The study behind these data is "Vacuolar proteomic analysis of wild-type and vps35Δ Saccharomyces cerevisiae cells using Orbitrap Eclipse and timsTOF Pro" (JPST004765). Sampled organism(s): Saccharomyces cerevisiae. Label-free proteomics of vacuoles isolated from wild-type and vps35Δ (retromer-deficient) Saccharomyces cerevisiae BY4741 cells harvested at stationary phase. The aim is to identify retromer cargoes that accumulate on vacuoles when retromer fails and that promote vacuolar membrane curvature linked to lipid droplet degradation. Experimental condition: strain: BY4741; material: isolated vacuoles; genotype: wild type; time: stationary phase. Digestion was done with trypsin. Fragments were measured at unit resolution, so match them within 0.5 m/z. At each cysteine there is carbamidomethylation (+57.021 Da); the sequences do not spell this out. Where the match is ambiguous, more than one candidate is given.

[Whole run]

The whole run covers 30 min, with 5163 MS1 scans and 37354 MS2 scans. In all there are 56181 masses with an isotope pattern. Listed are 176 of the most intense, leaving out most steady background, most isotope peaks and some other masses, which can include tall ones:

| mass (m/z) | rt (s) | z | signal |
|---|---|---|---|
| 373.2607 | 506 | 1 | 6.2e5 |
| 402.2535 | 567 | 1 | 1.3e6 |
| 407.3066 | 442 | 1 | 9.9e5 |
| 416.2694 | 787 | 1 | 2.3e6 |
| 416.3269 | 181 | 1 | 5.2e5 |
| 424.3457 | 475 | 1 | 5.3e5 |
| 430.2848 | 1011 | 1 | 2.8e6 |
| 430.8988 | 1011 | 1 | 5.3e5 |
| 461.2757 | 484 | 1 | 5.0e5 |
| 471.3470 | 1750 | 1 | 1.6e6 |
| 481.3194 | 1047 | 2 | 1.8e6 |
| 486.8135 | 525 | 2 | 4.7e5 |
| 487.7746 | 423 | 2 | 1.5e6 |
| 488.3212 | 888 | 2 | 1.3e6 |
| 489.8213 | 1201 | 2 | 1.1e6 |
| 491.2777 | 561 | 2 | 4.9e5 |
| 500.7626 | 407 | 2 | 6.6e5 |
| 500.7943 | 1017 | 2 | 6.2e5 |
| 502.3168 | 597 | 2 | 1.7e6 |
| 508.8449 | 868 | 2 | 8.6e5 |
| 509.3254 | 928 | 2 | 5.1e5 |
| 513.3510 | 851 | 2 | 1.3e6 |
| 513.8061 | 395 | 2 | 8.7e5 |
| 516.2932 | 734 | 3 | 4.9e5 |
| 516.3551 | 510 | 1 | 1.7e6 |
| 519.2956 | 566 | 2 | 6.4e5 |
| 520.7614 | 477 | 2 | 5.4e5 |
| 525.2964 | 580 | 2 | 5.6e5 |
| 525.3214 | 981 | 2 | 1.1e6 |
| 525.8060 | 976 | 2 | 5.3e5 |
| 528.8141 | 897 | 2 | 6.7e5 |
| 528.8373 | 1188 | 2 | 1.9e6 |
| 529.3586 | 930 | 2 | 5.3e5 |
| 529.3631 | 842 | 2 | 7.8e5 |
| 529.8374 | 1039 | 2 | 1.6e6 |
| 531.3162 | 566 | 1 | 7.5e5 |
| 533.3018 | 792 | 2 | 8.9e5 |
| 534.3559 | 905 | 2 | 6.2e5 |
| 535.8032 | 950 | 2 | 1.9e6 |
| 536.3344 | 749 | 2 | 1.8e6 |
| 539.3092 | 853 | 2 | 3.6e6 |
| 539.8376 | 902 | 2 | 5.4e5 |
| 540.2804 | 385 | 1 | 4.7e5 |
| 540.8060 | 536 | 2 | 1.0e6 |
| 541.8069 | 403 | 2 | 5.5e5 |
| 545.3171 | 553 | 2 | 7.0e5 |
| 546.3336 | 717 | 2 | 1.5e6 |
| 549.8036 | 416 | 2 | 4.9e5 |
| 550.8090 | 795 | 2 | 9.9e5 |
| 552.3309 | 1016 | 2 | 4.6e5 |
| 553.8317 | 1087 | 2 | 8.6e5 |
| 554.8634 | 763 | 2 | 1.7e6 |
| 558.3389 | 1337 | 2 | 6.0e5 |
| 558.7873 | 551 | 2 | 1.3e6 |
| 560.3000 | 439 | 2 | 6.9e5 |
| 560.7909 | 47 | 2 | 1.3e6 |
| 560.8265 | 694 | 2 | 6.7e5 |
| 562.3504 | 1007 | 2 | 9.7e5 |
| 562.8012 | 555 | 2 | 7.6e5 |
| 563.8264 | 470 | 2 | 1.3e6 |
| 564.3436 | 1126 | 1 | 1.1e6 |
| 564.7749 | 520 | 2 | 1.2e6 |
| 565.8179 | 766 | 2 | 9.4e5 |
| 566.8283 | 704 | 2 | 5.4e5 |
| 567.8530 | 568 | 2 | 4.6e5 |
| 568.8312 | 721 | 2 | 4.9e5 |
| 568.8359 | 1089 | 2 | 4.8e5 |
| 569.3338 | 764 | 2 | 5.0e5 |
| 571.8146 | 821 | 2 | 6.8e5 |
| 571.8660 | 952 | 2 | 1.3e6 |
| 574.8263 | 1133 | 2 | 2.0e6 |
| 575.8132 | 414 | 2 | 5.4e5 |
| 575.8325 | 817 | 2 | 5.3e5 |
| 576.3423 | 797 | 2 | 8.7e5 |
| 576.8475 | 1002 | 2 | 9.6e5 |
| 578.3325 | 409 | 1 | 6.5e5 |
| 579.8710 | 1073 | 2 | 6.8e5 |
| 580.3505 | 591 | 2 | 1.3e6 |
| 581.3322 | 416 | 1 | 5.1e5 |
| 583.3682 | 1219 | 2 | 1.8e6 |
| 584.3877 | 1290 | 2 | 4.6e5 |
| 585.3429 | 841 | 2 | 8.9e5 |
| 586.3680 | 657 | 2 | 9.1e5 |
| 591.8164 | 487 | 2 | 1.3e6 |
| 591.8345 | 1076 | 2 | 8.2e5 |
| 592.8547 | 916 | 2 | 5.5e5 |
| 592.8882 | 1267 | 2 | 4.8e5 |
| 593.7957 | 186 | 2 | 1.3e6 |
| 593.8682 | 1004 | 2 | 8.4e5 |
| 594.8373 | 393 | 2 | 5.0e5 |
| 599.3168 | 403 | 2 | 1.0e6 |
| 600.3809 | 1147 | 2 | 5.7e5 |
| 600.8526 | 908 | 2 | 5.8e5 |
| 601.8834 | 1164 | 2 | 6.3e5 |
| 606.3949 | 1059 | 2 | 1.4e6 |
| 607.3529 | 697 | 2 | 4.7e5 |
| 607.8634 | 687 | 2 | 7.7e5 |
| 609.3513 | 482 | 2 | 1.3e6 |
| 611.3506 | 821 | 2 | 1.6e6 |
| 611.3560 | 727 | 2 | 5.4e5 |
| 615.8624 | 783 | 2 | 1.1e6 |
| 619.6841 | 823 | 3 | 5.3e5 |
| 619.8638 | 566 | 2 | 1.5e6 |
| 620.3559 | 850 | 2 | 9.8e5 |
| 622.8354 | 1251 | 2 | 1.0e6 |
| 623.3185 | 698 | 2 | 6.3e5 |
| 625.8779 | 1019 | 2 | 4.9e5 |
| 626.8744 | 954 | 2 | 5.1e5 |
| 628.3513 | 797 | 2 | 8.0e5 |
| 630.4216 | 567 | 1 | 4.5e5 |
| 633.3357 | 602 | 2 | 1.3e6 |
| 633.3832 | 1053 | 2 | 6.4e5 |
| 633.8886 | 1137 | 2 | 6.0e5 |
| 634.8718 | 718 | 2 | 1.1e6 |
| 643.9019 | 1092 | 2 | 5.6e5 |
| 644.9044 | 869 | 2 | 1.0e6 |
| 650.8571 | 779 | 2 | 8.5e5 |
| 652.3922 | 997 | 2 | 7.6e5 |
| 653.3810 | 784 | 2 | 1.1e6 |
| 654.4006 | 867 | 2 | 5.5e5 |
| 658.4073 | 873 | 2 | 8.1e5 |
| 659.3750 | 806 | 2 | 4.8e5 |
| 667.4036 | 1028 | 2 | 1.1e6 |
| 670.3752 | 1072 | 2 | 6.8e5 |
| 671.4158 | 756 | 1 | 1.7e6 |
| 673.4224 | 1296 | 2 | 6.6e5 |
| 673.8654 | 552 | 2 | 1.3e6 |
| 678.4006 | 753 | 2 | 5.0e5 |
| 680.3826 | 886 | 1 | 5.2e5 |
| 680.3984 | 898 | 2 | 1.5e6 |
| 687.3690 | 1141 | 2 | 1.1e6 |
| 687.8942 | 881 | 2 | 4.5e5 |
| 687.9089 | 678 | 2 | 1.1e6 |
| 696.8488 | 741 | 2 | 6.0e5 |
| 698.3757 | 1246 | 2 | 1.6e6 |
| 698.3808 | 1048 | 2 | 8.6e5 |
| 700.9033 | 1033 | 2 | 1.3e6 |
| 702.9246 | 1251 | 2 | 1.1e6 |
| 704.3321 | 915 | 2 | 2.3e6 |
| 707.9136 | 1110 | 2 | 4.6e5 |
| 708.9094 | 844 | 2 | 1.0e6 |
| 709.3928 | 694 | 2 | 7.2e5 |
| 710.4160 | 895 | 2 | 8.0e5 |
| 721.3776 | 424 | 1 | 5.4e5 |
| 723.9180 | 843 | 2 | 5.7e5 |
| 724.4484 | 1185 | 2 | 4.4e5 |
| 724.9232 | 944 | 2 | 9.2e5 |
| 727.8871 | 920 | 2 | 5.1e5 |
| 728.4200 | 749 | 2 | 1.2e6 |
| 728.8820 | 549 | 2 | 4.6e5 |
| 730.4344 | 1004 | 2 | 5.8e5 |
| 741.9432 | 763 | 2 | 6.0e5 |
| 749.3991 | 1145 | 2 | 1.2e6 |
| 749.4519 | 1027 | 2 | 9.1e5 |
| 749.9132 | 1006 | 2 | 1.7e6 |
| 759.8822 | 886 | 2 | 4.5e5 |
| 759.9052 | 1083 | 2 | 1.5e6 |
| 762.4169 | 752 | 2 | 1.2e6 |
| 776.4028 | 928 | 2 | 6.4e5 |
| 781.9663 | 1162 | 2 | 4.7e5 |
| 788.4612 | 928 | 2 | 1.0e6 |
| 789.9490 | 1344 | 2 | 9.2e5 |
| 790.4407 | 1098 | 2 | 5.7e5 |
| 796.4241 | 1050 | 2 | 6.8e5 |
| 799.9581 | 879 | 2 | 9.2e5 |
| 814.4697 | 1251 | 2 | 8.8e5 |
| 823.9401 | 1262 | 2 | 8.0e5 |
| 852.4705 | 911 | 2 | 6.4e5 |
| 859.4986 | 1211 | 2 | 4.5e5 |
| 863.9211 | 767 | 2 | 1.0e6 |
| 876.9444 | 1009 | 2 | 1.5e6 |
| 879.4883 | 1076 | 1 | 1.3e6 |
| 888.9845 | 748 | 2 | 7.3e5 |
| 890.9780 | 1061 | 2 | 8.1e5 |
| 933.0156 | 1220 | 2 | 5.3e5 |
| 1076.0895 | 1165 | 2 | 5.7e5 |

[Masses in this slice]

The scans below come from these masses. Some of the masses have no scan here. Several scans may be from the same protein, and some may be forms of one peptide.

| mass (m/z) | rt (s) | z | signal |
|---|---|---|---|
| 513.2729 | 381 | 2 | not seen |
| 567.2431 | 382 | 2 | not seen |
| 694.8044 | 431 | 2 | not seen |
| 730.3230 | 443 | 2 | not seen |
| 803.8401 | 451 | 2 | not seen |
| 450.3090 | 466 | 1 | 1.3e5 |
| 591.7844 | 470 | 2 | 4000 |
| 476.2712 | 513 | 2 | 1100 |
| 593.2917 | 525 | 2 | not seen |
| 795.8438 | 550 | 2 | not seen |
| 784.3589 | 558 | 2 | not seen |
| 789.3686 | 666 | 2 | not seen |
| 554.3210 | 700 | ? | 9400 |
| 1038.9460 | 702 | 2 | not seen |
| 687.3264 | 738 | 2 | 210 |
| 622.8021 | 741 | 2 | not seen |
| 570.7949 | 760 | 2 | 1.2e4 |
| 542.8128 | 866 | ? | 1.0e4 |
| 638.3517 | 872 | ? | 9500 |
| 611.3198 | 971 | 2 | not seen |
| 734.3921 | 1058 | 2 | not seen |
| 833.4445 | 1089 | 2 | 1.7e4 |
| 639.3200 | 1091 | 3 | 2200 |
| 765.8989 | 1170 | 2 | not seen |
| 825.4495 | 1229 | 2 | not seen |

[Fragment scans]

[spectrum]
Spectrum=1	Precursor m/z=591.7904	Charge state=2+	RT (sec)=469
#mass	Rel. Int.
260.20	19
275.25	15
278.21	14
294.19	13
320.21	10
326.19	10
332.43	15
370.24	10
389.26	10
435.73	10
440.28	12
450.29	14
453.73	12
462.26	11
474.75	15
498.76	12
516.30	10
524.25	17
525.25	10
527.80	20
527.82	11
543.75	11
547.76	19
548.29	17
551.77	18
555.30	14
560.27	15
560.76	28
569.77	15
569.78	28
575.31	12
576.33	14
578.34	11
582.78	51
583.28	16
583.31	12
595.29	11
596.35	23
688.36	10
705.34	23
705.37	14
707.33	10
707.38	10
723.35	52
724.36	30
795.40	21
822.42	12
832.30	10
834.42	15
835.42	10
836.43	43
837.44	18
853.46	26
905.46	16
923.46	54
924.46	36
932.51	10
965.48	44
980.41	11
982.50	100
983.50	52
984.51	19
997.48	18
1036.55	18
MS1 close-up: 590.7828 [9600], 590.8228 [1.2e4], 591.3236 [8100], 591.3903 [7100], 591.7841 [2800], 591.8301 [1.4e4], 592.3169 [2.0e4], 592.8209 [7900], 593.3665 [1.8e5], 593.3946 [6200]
Matched peaks: y8 (982.50), b8 (923.46), y8 M+1 (983.50), p-18^2 (582.78), y8-17 (965.48), y7-17 (836.43), b8 M+1 (924.46), y7 (853.46), y5 (596.35), b7 (795.40), y2 (260.20), b9 (1036.55), y7-17 M+1 (837.44), b8-18 (905.46), b6-17 or y6-17 (707.38), y3-18 (370.24)
Putative peptide: TVEEQHAQLQ
How sure: 0.99

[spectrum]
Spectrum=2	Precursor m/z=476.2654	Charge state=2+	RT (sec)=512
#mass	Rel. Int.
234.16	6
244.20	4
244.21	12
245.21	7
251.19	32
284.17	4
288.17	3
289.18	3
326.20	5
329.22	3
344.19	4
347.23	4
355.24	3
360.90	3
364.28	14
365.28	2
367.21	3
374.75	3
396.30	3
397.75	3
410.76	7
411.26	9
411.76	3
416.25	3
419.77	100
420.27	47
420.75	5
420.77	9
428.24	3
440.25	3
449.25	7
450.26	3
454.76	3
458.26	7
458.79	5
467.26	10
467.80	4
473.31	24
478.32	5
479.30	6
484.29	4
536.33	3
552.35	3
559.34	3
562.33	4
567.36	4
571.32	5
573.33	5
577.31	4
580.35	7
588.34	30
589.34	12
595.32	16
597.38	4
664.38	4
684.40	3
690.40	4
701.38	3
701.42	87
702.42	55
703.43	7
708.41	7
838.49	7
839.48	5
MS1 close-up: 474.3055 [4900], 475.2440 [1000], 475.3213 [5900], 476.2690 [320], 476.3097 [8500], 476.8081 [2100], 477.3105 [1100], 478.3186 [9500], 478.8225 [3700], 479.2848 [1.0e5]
Matched peaks: y7^2 (419.77), y6 (701.42), b2 (251.19), y5 (588.34), y4 (473.31), b3 (364.28), y2 (244.21), y5 M+1 (589.34), p-18^2 (467.26), b6 (708.41), y7 (838.49), b5 (580.35), b4 (479.30), y5-17 (571.32), b5-18 (562.33), b6-18 (690.40), y3-17 (355.24), y6-17 (684.40), b3 M+1 (365.28)
Putative peptide: IHLDTQPK
How sure: 0.99

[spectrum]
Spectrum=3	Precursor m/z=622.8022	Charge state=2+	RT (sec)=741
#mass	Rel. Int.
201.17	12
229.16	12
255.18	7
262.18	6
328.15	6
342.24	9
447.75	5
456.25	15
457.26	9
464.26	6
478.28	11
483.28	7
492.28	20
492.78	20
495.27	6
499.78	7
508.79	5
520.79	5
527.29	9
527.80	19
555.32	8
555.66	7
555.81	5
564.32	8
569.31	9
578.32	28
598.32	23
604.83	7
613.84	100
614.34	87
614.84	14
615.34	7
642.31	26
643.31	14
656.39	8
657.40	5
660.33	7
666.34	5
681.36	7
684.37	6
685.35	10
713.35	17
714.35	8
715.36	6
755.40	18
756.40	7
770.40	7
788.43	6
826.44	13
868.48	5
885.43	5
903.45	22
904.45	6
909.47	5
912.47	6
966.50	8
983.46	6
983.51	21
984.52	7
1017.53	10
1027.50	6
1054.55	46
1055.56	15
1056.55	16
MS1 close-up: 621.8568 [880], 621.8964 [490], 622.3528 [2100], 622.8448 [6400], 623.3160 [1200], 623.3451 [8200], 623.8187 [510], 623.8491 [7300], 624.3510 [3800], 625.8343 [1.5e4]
Matched peaks: p-18^2 (613.84), b10 (1054.55), b11^2 (578.32), y7-18 (642.31), y9 (903.45), b9 (983.51), b9^2 (492.28), b10^2 (527.80), b10 M+1 (1055.56), y7-18 M+1 (643.31), b2 (229.16), a2 (201.17), b3 (342.24), b9-17 (966.50), b9 M+1 (984.52), y8-18 (770.40), y7 (660.33), b8 (912.47), y8 (788.43), y9 M+1 (904.45), y3 (262.18), y9-18 (885.43), y10^2 (508.79)
Putative peptide: DLIDKPDDAATA
How sure: 0.99

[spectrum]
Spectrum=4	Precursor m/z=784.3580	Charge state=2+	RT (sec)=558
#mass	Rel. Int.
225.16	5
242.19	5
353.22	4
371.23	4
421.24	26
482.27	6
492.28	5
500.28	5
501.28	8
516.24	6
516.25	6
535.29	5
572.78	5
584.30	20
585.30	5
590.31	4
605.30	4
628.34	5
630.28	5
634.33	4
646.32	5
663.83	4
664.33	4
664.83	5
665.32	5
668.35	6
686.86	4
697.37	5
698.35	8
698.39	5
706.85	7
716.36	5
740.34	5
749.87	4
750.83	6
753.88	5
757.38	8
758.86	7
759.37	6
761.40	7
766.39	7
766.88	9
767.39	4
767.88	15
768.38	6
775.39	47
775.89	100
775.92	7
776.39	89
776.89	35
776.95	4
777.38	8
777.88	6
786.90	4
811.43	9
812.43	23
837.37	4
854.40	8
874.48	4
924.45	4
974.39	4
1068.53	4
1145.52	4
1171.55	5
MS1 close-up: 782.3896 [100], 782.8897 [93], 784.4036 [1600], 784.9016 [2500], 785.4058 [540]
Matched peaks: p-18^2 (775.39), y3 (421.24), y4 (584.30), y6 (811.43), b6 (757.38), b7-17 (854.40), b4-18 (482.27), b2-17 (225.16), y4 M+1 (585.30), b5 (628.34), b6-17 (740.34), b2 (242.19), b4 (500.28), y5 (697.37), b3-18 (353.22), b3 (371.23), y8 (1068.53)
Putative peptide: QIEEQENLYHQH
How sure: 0.99

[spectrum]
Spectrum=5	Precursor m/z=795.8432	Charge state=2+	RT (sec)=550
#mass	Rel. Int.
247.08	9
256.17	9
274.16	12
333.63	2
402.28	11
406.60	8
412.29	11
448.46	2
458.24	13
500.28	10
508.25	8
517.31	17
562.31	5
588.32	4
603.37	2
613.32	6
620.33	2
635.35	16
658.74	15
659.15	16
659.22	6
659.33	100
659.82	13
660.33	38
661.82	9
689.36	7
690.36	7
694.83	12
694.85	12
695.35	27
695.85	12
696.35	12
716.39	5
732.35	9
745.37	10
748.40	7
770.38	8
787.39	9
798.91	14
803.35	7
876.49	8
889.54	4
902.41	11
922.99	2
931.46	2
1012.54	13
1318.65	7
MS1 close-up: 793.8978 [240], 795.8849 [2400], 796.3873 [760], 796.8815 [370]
Matched peaks: y13^2 (659.33), y4 (517.31), b5 (458.24), y14^2 (694.85), b3 (274.16), y3 (402.28), b10 (902.41), y4-17 (500.28), b3-18 (256.17), y6 (689.36), a9 (803.35)
Putative peptide: MAAPSSDGNAGDDNLR
How sure: 0.90

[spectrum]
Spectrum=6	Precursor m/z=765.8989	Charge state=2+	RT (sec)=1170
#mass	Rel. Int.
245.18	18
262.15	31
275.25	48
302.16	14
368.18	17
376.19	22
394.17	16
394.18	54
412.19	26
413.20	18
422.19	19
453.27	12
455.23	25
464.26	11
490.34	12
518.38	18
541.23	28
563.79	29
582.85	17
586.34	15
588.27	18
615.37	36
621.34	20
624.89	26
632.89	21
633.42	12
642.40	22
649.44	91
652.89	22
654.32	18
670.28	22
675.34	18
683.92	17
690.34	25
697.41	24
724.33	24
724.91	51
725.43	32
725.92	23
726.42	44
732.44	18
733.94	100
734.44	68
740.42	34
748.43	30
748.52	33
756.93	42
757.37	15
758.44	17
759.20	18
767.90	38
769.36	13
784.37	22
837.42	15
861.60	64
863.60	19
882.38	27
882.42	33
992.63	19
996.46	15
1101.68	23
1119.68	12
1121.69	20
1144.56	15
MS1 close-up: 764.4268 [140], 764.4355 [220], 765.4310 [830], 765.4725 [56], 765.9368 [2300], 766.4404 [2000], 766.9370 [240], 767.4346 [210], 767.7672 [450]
Matched peaks: y5 (649.44), y7 (861.60), b3-18 (394.18), y2 (275.25), p-18^2 (756.93), b7 (882.42), y6 (748.52), b4 (541.23), b3 (412.19), y9-18 (1101.68), b5 (670.28), y4-17 (518.38), b8 (996.46), y9 (1119.68)
Putative peptide: M(ox)TYEELVNFLKK
How sure: 0.99

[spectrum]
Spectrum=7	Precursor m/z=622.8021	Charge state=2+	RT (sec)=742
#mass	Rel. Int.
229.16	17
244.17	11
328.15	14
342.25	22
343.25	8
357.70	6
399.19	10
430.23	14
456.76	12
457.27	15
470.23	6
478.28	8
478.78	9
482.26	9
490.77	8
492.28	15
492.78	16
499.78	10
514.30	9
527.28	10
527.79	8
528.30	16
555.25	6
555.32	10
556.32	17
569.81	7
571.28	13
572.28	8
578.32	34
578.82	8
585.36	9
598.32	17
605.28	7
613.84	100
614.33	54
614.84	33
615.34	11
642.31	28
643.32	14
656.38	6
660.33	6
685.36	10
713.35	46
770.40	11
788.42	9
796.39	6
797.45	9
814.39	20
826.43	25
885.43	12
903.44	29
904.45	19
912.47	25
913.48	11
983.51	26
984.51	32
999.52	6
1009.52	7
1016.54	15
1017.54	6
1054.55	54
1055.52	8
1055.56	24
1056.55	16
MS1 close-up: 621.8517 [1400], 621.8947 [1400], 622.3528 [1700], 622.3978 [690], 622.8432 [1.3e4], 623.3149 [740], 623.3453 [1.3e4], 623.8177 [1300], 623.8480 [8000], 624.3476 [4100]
Same precursor as scan 3 and at about the same time. The peaks in common include that scan's b3, b8, b9, b10, b11^2, y7, y8 and y9.
Matched peaks: p-18^2 (613.84), b10 (1054.55), b11^2 (578.32), y9 (903.44), y7-18 (642.31), b9 (983.51), b8 (912.47), b3 (342.25), y9 M+1 (904.45), b2 (229.16), y10 (1016.54), b4 (457.27), y7-18 M+1 (643.32), y5-18 (430.23), y9-18 (885.43), y3-18 (244.17), b8 M+1 (913.48), y8-18 (770.40), y8 (788.42), b5 (585.36), b7 (797.45), b10 M+1 (1055.52), y10 M+1 (1017.54), y7 (660.33), y10-17 (999.52)
Putative peptide: DLIDKPDDAATA
How sure: 0.99

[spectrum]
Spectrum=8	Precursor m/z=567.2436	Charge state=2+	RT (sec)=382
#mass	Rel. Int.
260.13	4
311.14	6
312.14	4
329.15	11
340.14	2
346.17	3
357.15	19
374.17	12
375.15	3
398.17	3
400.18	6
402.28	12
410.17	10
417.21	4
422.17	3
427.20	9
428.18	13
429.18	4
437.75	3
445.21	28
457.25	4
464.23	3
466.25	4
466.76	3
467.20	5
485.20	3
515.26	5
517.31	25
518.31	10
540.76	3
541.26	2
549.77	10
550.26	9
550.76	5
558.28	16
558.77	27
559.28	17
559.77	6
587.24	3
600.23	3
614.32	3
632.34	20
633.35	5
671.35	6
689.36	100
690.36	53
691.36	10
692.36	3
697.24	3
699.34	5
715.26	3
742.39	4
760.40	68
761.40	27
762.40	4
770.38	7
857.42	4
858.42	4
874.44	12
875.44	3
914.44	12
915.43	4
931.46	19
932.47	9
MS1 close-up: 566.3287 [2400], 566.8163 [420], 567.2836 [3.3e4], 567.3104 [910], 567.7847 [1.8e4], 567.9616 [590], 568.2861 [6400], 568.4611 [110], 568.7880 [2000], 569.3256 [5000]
Against scan 5, the neutral mass is about 457.20 Da lighter. The peaks in common include scan 5's y3, y4 and y6. Moved by the same mass, divided by the ion's charge: scan 5's b10 to 445.21 (b5 here), y14^2 to 466.25 (y9^2 here).
Matched peaks: y6 (689.36), y7 (760.40), y6 M+1 (690.36), b5 (445.21), y7 M+1 (761.40), y4 (517.31), y5 (632.34), b4-17 (357.15), y9 (931.46), p-18^2 (558.28), b5-17 (428.18), y8 (874.44), y9-17 (914.44), y3 (402.28), b4 (374.17), y4 M+1 (518.31), b5-18 (427.20), y9 M+1 (932.47), y6-18 (671.35), y5 M+1 (633.35), b3 (260.13), b5-17 M+1 (429.18), y8-17 (857.42), a5 (417.21), y9-17 M+1 (915.43), y9^2 (466.25), y7-18 (742.39), a4 (346.17), y8 M+1 (875.44), b6-17 (485.20), b7-17 (600.23), b8-17 (715.26), y5-18 (614.32), y8^2 (437.75), b4 M+1 (375.15)
Putative peptide: SDGNAGDDNLR
How sure: 0.99

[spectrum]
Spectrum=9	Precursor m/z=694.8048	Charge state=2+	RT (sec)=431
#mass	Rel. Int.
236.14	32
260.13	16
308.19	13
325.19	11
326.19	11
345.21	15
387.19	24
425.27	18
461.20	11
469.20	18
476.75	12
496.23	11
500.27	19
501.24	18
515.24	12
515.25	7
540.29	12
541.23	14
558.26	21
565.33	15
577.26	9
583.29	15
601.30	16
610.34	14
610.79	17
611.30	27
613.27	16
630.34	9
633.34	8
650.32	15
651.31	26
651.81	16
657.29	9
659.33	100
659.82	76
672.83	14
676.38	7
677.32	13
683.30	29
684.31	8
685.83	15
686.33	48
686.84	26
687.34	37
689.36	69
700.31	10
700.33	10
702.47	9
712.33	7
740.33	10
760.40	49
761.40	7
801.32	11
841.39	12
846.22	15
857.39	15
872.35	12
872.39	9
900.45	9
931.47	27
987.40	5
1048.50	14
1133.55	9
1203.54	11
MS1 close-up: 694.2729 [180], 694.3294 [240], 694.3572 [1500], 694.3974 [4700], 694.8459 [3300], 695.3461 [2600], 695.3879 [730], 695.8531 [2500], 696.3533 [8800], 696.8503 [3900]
Relative to scan 5, the neutral mass is about 202.08 Da lighter. Shared peaks include that scan's y6 and y13^2. Moved by the same mass: that scan's b10 to 700.31 (b8 here).
Matched peaks: y13^2 (659.33), y6 (689.36), y7 (760.40), b8-17 (683.30), b7-18 (611.30), y9 (931.47), y4-17 (500.27), y12^2 (610.79), y8-17 (857.39), p-18^2 (685.83), b10 (872.35), b6 (515.24), b4-18 (325.19), y12-17 (1203.54), b9-17 (740.33), b8 (700.31), y11 (1133.55), b8-17 M+1 (684.31), y7 M+1 (761.40), b11 (987.40)
Putative peptide: APSSDGNAGDDNLR
How sure: 0.99

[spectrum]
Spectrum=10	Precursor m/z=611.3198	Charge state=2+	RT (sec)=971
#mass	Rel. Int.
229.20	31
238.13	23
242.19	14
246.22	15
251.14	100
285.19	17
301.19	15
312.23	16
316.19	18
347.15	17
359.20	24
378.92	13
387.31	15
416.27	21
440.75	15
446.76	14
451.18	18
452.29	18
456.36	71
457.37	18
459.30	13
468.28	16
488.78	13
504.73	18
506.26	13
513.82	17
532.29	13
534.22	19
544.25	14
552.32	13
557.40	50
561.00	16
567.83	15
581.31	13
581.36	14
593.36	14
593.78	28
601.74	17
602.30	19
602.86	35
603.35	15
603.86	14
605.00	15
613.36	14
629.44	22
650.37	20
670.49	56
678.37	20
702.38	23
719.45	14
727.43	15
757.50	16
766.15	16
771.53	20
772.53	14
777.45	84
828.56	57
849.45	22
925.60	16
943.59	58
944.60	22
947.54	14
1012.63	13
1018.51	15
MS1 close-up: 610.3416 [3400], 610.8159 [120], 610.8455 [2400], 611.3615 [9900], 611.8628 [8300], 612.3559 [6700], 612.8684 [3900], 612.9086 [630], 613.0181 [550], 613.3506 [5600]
Matched peaks: a2 (251.14), y4 (456.36), y9 (943.59), y8 (828.56), y6 (670.49), y5 (557.40), y2-17 (229.20), y3 (359.20), y9 M+1 (944.60), y7 (771.53), b5-18 (534.22), p-18^2 (602.30), b4 (451.18), y4 M+1 (457.37), y9-18 (925.60), y2 (246.22), b5 (552.32)
Putative peptide: DYDGTLTPIVK
How sure: 0.99

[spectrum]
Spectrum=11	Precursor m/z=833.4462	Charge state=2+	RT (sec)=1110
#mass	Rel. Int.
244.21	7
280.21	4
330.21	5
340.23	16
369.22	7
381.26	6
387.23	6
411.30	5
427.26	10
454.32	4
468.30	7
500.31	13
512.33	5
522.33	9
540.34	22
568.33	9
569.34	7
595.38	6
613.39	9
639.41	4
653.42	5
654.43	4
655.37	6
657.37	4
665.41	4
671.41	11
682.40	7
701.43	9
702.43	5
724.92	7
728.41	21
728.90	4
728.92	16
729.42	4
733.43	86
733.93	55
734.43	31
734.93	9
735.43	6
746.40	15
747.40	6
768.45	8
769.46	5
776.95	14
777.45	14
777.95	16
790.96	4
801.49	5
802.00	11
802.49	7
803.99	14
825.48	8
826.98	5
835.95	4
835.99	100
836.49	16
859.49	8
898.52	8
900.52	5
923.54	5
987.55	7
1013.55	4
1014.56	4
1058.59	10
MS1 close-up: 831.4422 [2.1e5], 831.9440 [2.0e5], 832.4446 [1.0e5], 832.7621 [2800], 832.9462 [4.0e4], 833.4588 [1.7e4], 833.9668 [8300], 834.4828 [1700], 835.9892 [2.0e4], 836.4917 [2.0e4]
Matched peaks: y13^2 (733.43), b5 (540.34), y6 (728.41), y14^2 (776.95), b5-18 (522.33), y8 (898.52), b8 (825.48), b7 (768.45), y2 (244.21), y4 (468.30), y3 (381.26), b6 (653.42), b4 (411.30), a5 (512.33), b3-18 (280.21), y9 (1013.55)
Putative peptide: ISPIELDGIM(ox)LSHPK
How sure: 0.99

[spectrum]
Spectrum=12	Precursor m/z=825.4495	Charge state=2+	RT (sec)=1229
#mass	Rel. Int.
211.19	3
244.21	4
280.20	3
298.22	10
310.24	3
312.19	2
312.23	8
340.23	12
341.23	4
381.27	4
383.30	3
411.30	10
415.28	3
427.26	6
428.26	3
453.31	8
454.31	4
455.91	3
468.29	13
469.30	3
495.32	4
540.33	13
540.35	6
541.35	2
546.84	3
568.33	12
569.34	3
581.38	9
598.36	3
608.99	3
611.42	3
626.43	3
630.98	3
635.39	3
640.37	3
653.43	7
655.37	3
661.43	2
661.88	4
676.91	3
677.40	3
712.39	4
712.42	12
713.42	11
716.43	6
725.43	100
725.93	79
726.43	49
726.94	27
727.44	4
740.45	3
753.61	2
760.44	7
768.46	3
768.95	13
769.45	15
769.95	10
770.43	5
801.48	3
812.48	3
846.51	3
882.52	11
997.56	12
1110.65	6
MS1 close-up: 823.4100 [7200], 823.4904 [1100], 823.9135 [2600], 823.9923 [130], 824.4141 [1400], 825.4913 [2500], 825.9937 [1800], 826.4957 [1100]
Against scan 11, this peptide measures about 15.99 Da lighter. The peaks in common include that scan's b4, b5, b6, b7, y2, y3 and y4. Moved by the same mass, divided by the ion's charge: that scan's y6 to 712.42, y8 to 882.52, y9 to 997.56, y13^2 to 725.43, y14^2 to 768.95.
Matched peaks: y13^2 (725.43), b5 (540.33), y14^2 (768.95), y4 (468.29), y9 (997.56), y6 (712.42), y8 (882.52), b3 (298.22), b4 (411.30), y5 (581.38), b6 (653.43), y10 (1110.65), y2 (244.21), y3 (381.27), b7 (768.46), a7 (740.45), b6-18 (635.39), b3-18 (280.20), a4 (383.30), y4 M+1 (469.30), y12^2 (676.91)
Putative peptide: ISPIELDGIMLSHPK
How sure: 0.99

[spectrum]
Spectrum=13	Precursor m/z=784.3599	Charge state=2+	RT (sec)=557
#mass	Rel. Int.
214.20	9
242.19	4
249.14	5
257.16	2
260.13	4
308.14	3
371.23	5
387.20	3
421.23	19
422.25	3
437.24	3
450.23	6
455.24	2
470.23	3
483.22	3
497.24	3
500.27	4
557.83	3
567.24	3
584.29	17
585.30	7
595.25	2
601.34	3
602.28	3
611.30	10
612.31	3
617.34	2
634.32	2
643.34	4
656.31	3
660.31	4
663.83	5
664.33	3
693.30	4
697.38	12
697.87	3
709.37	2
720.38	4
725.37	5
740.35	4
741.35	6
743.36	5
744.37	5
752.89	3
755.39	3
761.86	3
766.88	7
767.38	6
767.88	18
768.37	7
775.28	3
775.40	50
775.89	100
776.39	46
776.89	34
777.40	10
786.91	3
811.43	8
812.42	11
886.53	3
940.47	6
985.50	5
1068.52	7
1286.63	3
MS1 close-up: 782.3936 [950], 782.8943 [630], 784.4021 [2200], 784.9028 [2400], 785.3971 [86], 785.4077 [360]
The same precursor as scan 4 and at about the same time. The peaks in common include that scan's b2, b3, b4, y3, y4, y5, y6 and y8.
Matched peaks: p-18^2 (775.40), y3 (421.23), y4 (584.29), y5 (697.38), b5-17 (611.30), a2 (214.20), y6 (811.43), y8 (1068.52), y4 M+1 (585.30), y7 (940.47), y10^2 (663.83), b3 (371.23), y11^2 (720.38), b2 (242.19), b4 (500.27), b6-17 (740.35), y3 M+1 (422.25), y4-17 (567.24), b5-17 M+1 (612.31), b4-17 (483.22)
Putative peptide: QIEEQENLYHQH
How sure: 0.99

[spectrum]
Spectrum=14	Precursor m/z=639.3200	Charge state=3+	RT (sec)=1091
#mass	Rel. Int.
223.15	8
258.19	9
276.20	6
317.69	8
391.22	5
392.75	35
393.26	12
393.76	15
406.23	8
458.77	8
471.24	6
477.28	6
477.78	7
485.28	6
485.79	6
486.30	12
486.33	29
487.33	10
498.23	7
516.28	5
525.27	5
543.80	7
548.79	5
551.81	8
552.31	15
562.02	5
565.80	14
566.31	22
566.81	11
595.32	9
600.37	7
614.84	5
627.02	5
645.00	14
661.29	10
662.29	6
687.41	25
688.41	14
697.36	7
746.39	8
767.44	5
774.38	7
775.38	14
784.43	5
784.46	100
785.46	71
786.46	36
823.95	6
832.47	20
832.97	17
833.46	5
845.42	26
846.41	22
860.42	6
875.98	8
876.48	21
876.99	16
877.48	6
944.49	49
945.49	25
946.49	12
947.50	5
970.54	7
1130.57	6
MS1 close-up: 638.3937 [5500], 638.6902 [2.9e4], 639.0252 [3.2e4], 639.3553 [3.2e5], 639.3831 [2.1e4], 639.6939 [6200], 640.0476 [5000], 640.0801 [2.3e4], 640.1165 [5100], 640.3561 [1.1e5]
Matched peaks: b8 (784.46), b8^2 (392.75), b10^2 (565.80), b3 (258.19), b9 (970.54), b9^2 (485.79), b10 (1130.57), b8-17 (767.44)
Putative peptide: SGIADNLLWCNNINRR
How sure: 0.75

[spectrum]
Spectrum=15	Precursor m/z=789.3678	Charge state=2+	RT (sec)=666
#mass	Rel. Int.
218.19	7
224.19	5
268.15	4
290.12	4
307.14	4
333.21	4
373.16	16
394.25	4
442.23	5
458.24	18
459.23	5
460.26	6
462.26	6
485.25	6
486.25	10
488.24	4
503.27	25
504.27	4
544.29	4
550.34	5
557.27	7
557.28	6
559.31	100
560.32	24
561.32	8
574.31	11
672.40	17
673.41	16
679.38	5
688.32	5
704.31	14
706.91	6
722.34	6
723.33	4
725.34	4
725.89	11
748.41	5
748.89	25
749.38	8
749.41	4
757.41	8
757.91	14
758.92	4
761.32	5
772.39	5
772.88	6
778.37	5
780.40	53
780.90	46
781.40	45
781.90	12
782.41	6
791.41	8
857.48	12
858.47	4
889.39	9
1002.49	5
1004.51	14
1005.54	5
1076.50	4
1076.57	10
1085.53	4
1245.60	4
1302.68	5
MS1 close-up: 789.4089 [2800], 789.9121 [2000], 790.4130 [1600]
Matched peaks: y5 (559.31), p-18^2 (780.40), b4 (503.27), y5 M+1 (560.32), y6 (672.40), b3-17 (373.16), y9 (1004.51), b6-17 (704.31), y8 (857.48), b5 (574.31), b4-17 (486.25), b8-17 (889.39), b5-17 (557.27), y2 (218.19), y4 (462.26), b4-18 (485.25), b9-17 (1002.49), b7-17 (761.32), y12 (1302.68), b7 (778.37), y9 M+1 (1005.54), y3 (333.21), b11 (1245.60), y13^2 (725.34), b4 M+1 (504.27), y8 M+1 (858.47)
Putative peptide: QM(ox)NLAM(ox)GQLPEDAK
How sure: 0.99

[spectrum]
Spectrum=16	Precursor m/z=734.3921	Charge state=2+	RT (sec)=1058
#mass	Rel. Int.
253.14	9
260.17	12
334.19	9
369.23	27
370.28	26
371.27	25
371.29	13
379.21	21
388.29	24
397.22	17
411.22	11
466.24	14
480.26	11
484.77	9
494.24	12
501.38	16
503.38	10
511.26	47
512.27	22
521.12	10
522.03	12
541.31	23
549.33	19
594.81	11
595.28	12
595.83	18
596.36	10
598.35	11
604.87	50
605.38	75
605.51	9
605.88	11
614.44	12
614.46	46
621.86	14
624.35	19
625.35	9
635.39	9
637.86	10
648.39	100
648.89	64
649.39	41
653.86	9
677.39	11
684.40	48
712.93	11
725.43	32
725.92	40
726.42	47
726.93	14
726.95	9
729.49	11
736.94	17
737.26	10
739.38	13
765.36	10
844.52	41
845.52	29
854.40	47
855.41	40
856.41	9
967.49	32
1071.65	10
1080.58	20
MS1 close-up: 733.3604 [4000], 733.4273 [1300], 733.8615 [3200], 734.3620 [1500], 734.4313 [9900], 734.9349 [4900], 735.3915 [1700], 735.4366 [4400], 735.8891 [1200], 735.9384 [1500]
Matched peaks: y11^2 (648.39), y10^2 or b11^2 (604.87), b8 (854.40), b5 (511.26), y5 (614.46), y7 (844.52), b9 (967.49), p-18^2 (725.43), a4 (369.23), y3 (388.29), b4-18 (379.21), b10 (1080.58), b6 (624.35), b4 (397.22), y4 (501.38), b7 (739.38), b5-17 (494.24), b3 or y2 (260.17), y6 (729.49), y9 (1071.65), b6 M+1 (625.35)
Putative peptide: TASHNIDDILQLK
How sure: 0.99

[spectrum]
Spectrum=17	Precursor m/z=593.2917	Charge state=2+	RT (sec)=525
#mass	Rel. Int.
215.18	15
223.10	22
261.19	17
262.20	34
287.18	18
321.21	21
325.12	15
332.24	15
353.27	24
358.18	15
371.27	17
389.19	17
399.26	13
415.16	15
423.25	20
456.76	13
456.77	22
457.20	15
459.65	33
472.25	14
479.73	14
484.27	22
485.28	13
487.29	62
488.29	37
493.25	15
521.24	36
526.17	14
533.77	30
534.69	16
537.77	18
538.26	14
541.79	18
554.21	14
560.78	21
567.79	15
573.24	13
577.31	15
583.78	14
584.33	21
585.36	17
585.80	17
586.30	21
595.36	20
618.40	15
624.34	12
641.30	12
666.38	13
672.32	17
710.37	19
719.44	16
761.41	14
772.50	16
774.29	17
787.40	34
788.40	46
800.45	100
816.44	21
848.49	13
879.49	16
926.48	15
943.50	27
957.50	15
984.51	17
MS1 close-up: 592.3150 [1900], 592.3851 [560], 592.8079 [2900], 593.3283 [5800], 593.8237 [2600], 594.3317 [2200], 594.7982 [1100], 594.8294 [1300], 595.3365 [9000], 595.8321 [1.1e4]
Matched peaks: y4 (487.29), y7 (787.40), y2 (261.19), a4 (371.27), y9 (957.50), b4 (399.26)
Putative peptide: VEGLANDPENK
How sure: 0.50

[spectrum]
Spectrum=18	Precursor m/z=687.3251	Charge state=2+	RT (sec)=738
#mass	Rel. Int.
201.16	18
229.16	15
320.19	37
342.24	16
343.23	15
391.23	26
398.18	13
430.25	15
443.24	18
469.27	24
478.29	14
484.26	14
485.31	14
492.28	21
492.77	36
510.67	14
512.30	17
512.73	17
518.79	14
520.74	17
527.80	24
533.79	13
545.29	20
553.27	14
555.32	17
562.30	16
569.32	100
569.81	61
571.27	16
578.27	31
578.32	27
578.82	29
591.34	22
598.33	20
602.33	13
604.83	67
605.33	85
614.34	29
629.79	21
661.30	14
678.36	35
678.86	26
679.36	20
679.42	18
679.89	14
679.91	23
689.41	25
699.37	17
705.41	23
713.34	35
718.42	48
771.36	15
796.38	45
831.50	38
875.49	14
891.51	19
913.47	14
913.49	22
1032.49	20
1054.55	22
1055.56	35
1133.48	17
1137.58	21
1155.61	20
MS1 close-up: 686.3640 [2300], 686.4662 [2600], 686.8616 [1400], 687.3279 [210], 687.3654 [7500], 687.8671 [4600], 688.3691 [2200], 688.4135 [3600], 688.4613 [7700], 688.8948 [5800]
Relative to scan 3, this peptide measures about 129.05 Da heavier. Recurring here: that scan's b2, b3, b10 and b11^2. Moved by the same mass: that scan's y3 to 391.23 (y4 here), y9 to 1032.49 (y10 here).
Matched peaks: y3 (320.19), p-18^2 (678.36), b11^2 (578.27), y4 (391.23), b10 (1054.55), y12^2 (629.79), b11-18 (1137.58), y10 (1032.49), b11 (1155.61), a2 (201.16), b3 (342.24), y8-18 (771.36), b2 (229.16)
Putative peptide: DLIDKPDDAATAE
How sure: 0.98

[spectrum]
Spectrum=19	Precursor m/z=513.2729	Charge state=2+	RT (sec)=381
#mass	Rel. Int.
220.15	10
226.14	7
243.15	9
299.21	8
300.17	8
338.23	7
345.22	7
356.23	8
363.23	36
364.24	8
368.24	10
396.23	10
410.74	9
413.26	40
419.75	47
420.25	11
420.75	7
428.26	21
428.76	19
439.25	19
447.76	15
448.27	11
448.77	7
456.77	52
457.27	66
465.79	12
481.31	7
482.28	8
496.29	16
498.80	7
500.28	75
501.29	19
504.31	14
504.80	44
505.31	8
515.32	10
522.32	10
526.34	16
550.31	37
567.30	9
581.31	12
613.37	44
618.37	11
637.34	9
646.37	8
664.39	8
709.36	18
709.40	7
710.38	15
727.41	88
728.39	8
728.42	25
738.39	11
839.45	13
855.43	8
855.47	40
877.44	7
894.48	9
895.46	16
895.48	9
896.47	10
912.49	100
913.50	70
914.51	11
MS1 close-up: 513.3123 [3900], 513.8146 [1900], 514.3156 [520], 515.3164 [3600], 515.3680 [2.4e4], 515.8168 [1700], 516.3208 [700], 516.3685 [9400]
Matched peaks: y8 (912.49), y6 (727.41), y4 (500.28), y8 M+1 (913.50), y8^2 (456.77), y5 (613.37), y7 (855.47), b4 (413.26), y3 (363.23), y7^2 (428.26), y4 M+1 (501.29), y6-18 (709.36), y8-17 (895.46), b5 (526.34), p-18^2 (504.31), b4-17 (396.23), y8-18 (894.48), y4-18 (482.28), y6 M+1 (728.39), b3 (299.21), b6-17 (646.37), y3-18 (345.22)
Putative peptide: LGQNIHSEK
How sure: 0.99

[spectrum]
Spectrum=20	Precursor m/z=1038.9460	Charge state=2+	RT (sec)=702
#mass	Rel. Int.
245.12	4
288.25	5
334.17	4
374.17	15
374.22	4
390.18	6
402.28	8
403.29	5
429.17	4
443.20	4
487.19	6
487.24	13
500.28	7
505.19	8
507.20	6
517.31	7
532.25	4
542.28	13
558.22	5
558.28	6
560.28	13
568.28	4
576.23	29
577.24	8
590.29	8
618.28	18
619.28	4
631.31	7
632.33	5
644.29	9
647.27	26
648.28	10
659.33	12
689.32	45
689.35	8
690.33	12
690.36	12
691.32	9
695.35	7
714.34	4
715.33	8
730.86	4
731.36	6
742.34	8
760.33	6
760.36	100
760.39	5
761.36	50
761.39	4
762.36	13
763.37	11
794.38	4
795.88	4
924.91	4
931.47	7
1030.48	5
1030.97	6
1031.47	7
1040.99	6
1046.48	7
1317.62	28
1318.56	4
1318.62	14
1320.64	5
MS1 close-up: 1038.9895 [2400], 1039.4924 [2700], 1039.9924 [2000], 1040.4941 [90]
Against scan 5, the neutral mass is about 486.21 Da heavier. The peaks in common include that scan's y3, y4 and y13^2.
Matched peaks: y7 or b7 (760.36), y6 or b6 (689.32), y13 (1317.62), b5 (618.28), b4 (487.24), y13^2 (659.33), a5 (590.29), y3 (402.28), y9 (931.47), y4-17 (500.28), y10 (1046.48), y4 (517.31), b10 (1031.47), y5 (632.33), y2 (288.25), y13 M+1 (1318.56), y16^2 (795.88), b5 M+1 (619.28), y18^2 (924.91)
Putative peptide: IDEEMAAPSSDGNAGDDNLR
How sure: 0.99

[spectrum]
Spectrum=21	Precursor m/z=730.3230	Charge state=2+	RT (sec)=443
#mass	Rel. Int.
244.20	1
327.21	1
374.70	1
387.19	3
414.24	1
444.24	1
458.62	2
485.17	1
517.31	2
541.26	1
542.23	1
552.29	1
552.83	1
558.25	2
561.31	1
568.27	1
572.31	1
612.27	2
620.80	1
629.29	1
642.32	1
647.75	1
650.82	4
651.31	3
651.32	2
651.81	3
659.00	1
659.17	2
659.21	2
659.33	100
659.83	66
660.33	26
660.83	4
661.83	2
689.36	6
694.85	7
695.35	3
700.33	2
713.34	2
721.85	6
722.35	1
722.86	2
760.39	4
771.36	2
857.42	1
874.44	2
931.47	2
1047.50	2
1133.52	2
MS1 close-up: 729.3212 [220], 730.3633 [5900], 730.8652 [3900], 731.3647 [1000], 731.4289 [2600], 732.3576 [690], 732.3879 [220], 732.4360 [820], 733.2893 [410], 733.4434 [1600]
Relative to scan 9, the neutral mass is about 71.04 Da heavier. Shared peaks include scan 9's y6, y7, y11 and y13^2. Shifted by that mass: scan 9's b8 to 771.36 (b9 here).
Matched peaks: y13^2 (659.33), y14^2 (694.85), y6 (689.36), y7 (760.39), y11 (1133.52), b9 (771.36), y8 (874.44)
Putative peptide: AAPSSDGNAGDDNLR
How sure: 0.99

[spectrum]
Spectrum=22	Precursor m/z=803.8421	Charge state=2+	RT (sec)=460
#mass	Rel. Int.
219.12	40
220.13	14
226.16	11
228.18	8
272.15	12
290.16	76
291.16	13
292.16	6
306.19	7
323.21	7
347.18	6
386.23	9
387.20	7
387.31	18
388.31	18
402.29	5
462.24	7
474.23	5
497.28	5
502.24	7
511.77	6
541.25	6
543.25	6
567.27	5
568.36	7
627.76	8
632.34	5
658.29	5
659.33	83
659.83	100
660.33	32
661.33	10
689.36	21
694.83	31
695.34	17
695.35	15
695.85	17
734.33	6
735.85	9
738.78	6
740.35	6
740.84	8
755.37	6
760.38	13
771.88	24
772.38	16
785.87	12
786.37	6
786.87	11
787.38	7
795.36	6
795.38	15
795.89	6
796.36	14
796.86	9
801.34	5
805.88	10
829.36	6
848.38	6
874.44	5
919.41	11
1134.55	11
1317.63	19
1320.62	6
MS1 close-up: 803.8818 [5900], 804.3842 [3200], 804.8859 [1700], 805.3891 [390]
Compared with scan 5, the neutral mass is about 16.00 Da heavier. Recurring here: that scan's y3, y6, y13^2 and y14^2. Shifted by that mass: scan 5's b3 to 290.16, b5 to 474.23.
Matched peaks: y13^2 (659.33), b3 (290.16), b2 (219.12), y14^2 (694.83), y6 (689.36), y13 (1317.63), b4 (387.31), y7 (760.38), b3-18 (272.15), b9-18 (829.36), b6-18 (543.25), y3 (402.29), b7-18 (658.29), y8 (874.44), b5 (474.23), y11^2 (567.27), y5 (632.34)
Putative peptide: M(ox)AAPSSDGNAGDDNLR
How sure: 0.99

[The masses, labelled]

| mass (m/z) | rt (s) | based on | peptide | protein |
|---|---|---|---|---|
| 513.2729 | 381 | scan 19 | LGQNIHSEK | VPS5 |
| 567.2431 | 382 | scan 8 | SDGNAGDDNLR | YPQ1 |
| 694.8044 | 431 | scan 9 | APSSDGNAGDDNLR | YPQ1 |
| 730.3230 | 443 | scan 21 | AAPSSDGNAGDDNLR | YPQ1 |
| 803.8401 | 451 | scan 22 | M(ox)AAPSSDGNAGDDNLR | YPQ1 |
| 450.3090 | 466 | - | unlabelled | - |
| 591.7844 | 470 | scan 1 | TVEEQHAQLQ | EDE1 |
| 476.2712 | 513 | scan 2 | IHLDTQPK | OST5 |
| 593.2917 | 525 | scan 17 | VEGLANDPENK (uncertain) | RPS12, if the peptide is right |
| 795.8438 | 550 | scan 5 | MAAPSSDGNAGDDNLR | YPQ1 |
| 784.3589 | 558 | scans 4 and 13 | QIEEQENLYHQH | EDE1 |
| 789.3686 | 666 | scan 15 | QM(ox)NLAM(ox)GQLPEDAK | EDE1 |
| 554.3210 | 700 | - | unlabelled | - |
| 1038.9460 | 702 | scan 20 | IDEEMAAPSSDGNAGDDNLR | YPQ1 |
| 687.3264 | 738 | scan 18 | DLIDKPDDAATAE | PGA2 |
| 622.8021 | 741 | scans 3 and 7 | DLIDKPDDAATA | PGA2 |
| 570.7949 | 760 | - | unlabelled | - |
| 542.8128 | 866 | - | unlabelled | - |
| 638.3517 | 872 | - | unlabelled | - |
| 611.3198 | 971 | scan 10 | DYDGTLTPIVK | TPS2 |
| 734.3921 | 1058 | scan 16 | TASHNIDDILQLK | OST6 |
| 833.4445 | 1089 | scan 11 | ISPIELDGIM(ox)LSHPK | PCS60 |
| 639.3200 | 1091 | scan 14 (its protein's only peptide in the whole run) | SGIADNLLWCNNINRR (uncertain) | MGA2, if the peptide is right (rests on one peptide) |
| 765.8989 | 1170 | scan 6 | M(ox)TYEELVNFLKK | PCS60 |
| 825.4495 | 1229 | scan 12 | ISPIELDGIMLSHPK | PCS60 |

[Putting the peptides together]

- Scans 1, 4, 13 and 15: 3 peptides of EH domain-containing and endocytosis protein 1 (EDE1, P34216). These scans cover residues 790-799, 825-836 and 879-892 of its 1381 residues.
- Scans 3, 7 and 18: 2 peptides of Processing of GAS1 and ALP protein 2 (PGA2, P53903). These scans cover residues 68-80 of its 129 residues.
- Scans 5, 8, 9, 20, 21 and 22: 5 peptides of Vacuolar lysine transporter YPQ1 (YPQ1, Q12010). These scans cover residues 138-157 of its 308 residues.
- Scans 6, 11 and 12: 2 peptides of Oxalate--CoA ligase (PCS60, P38137). These scans cover residues 444-458 and 488-499 of its 543 residues.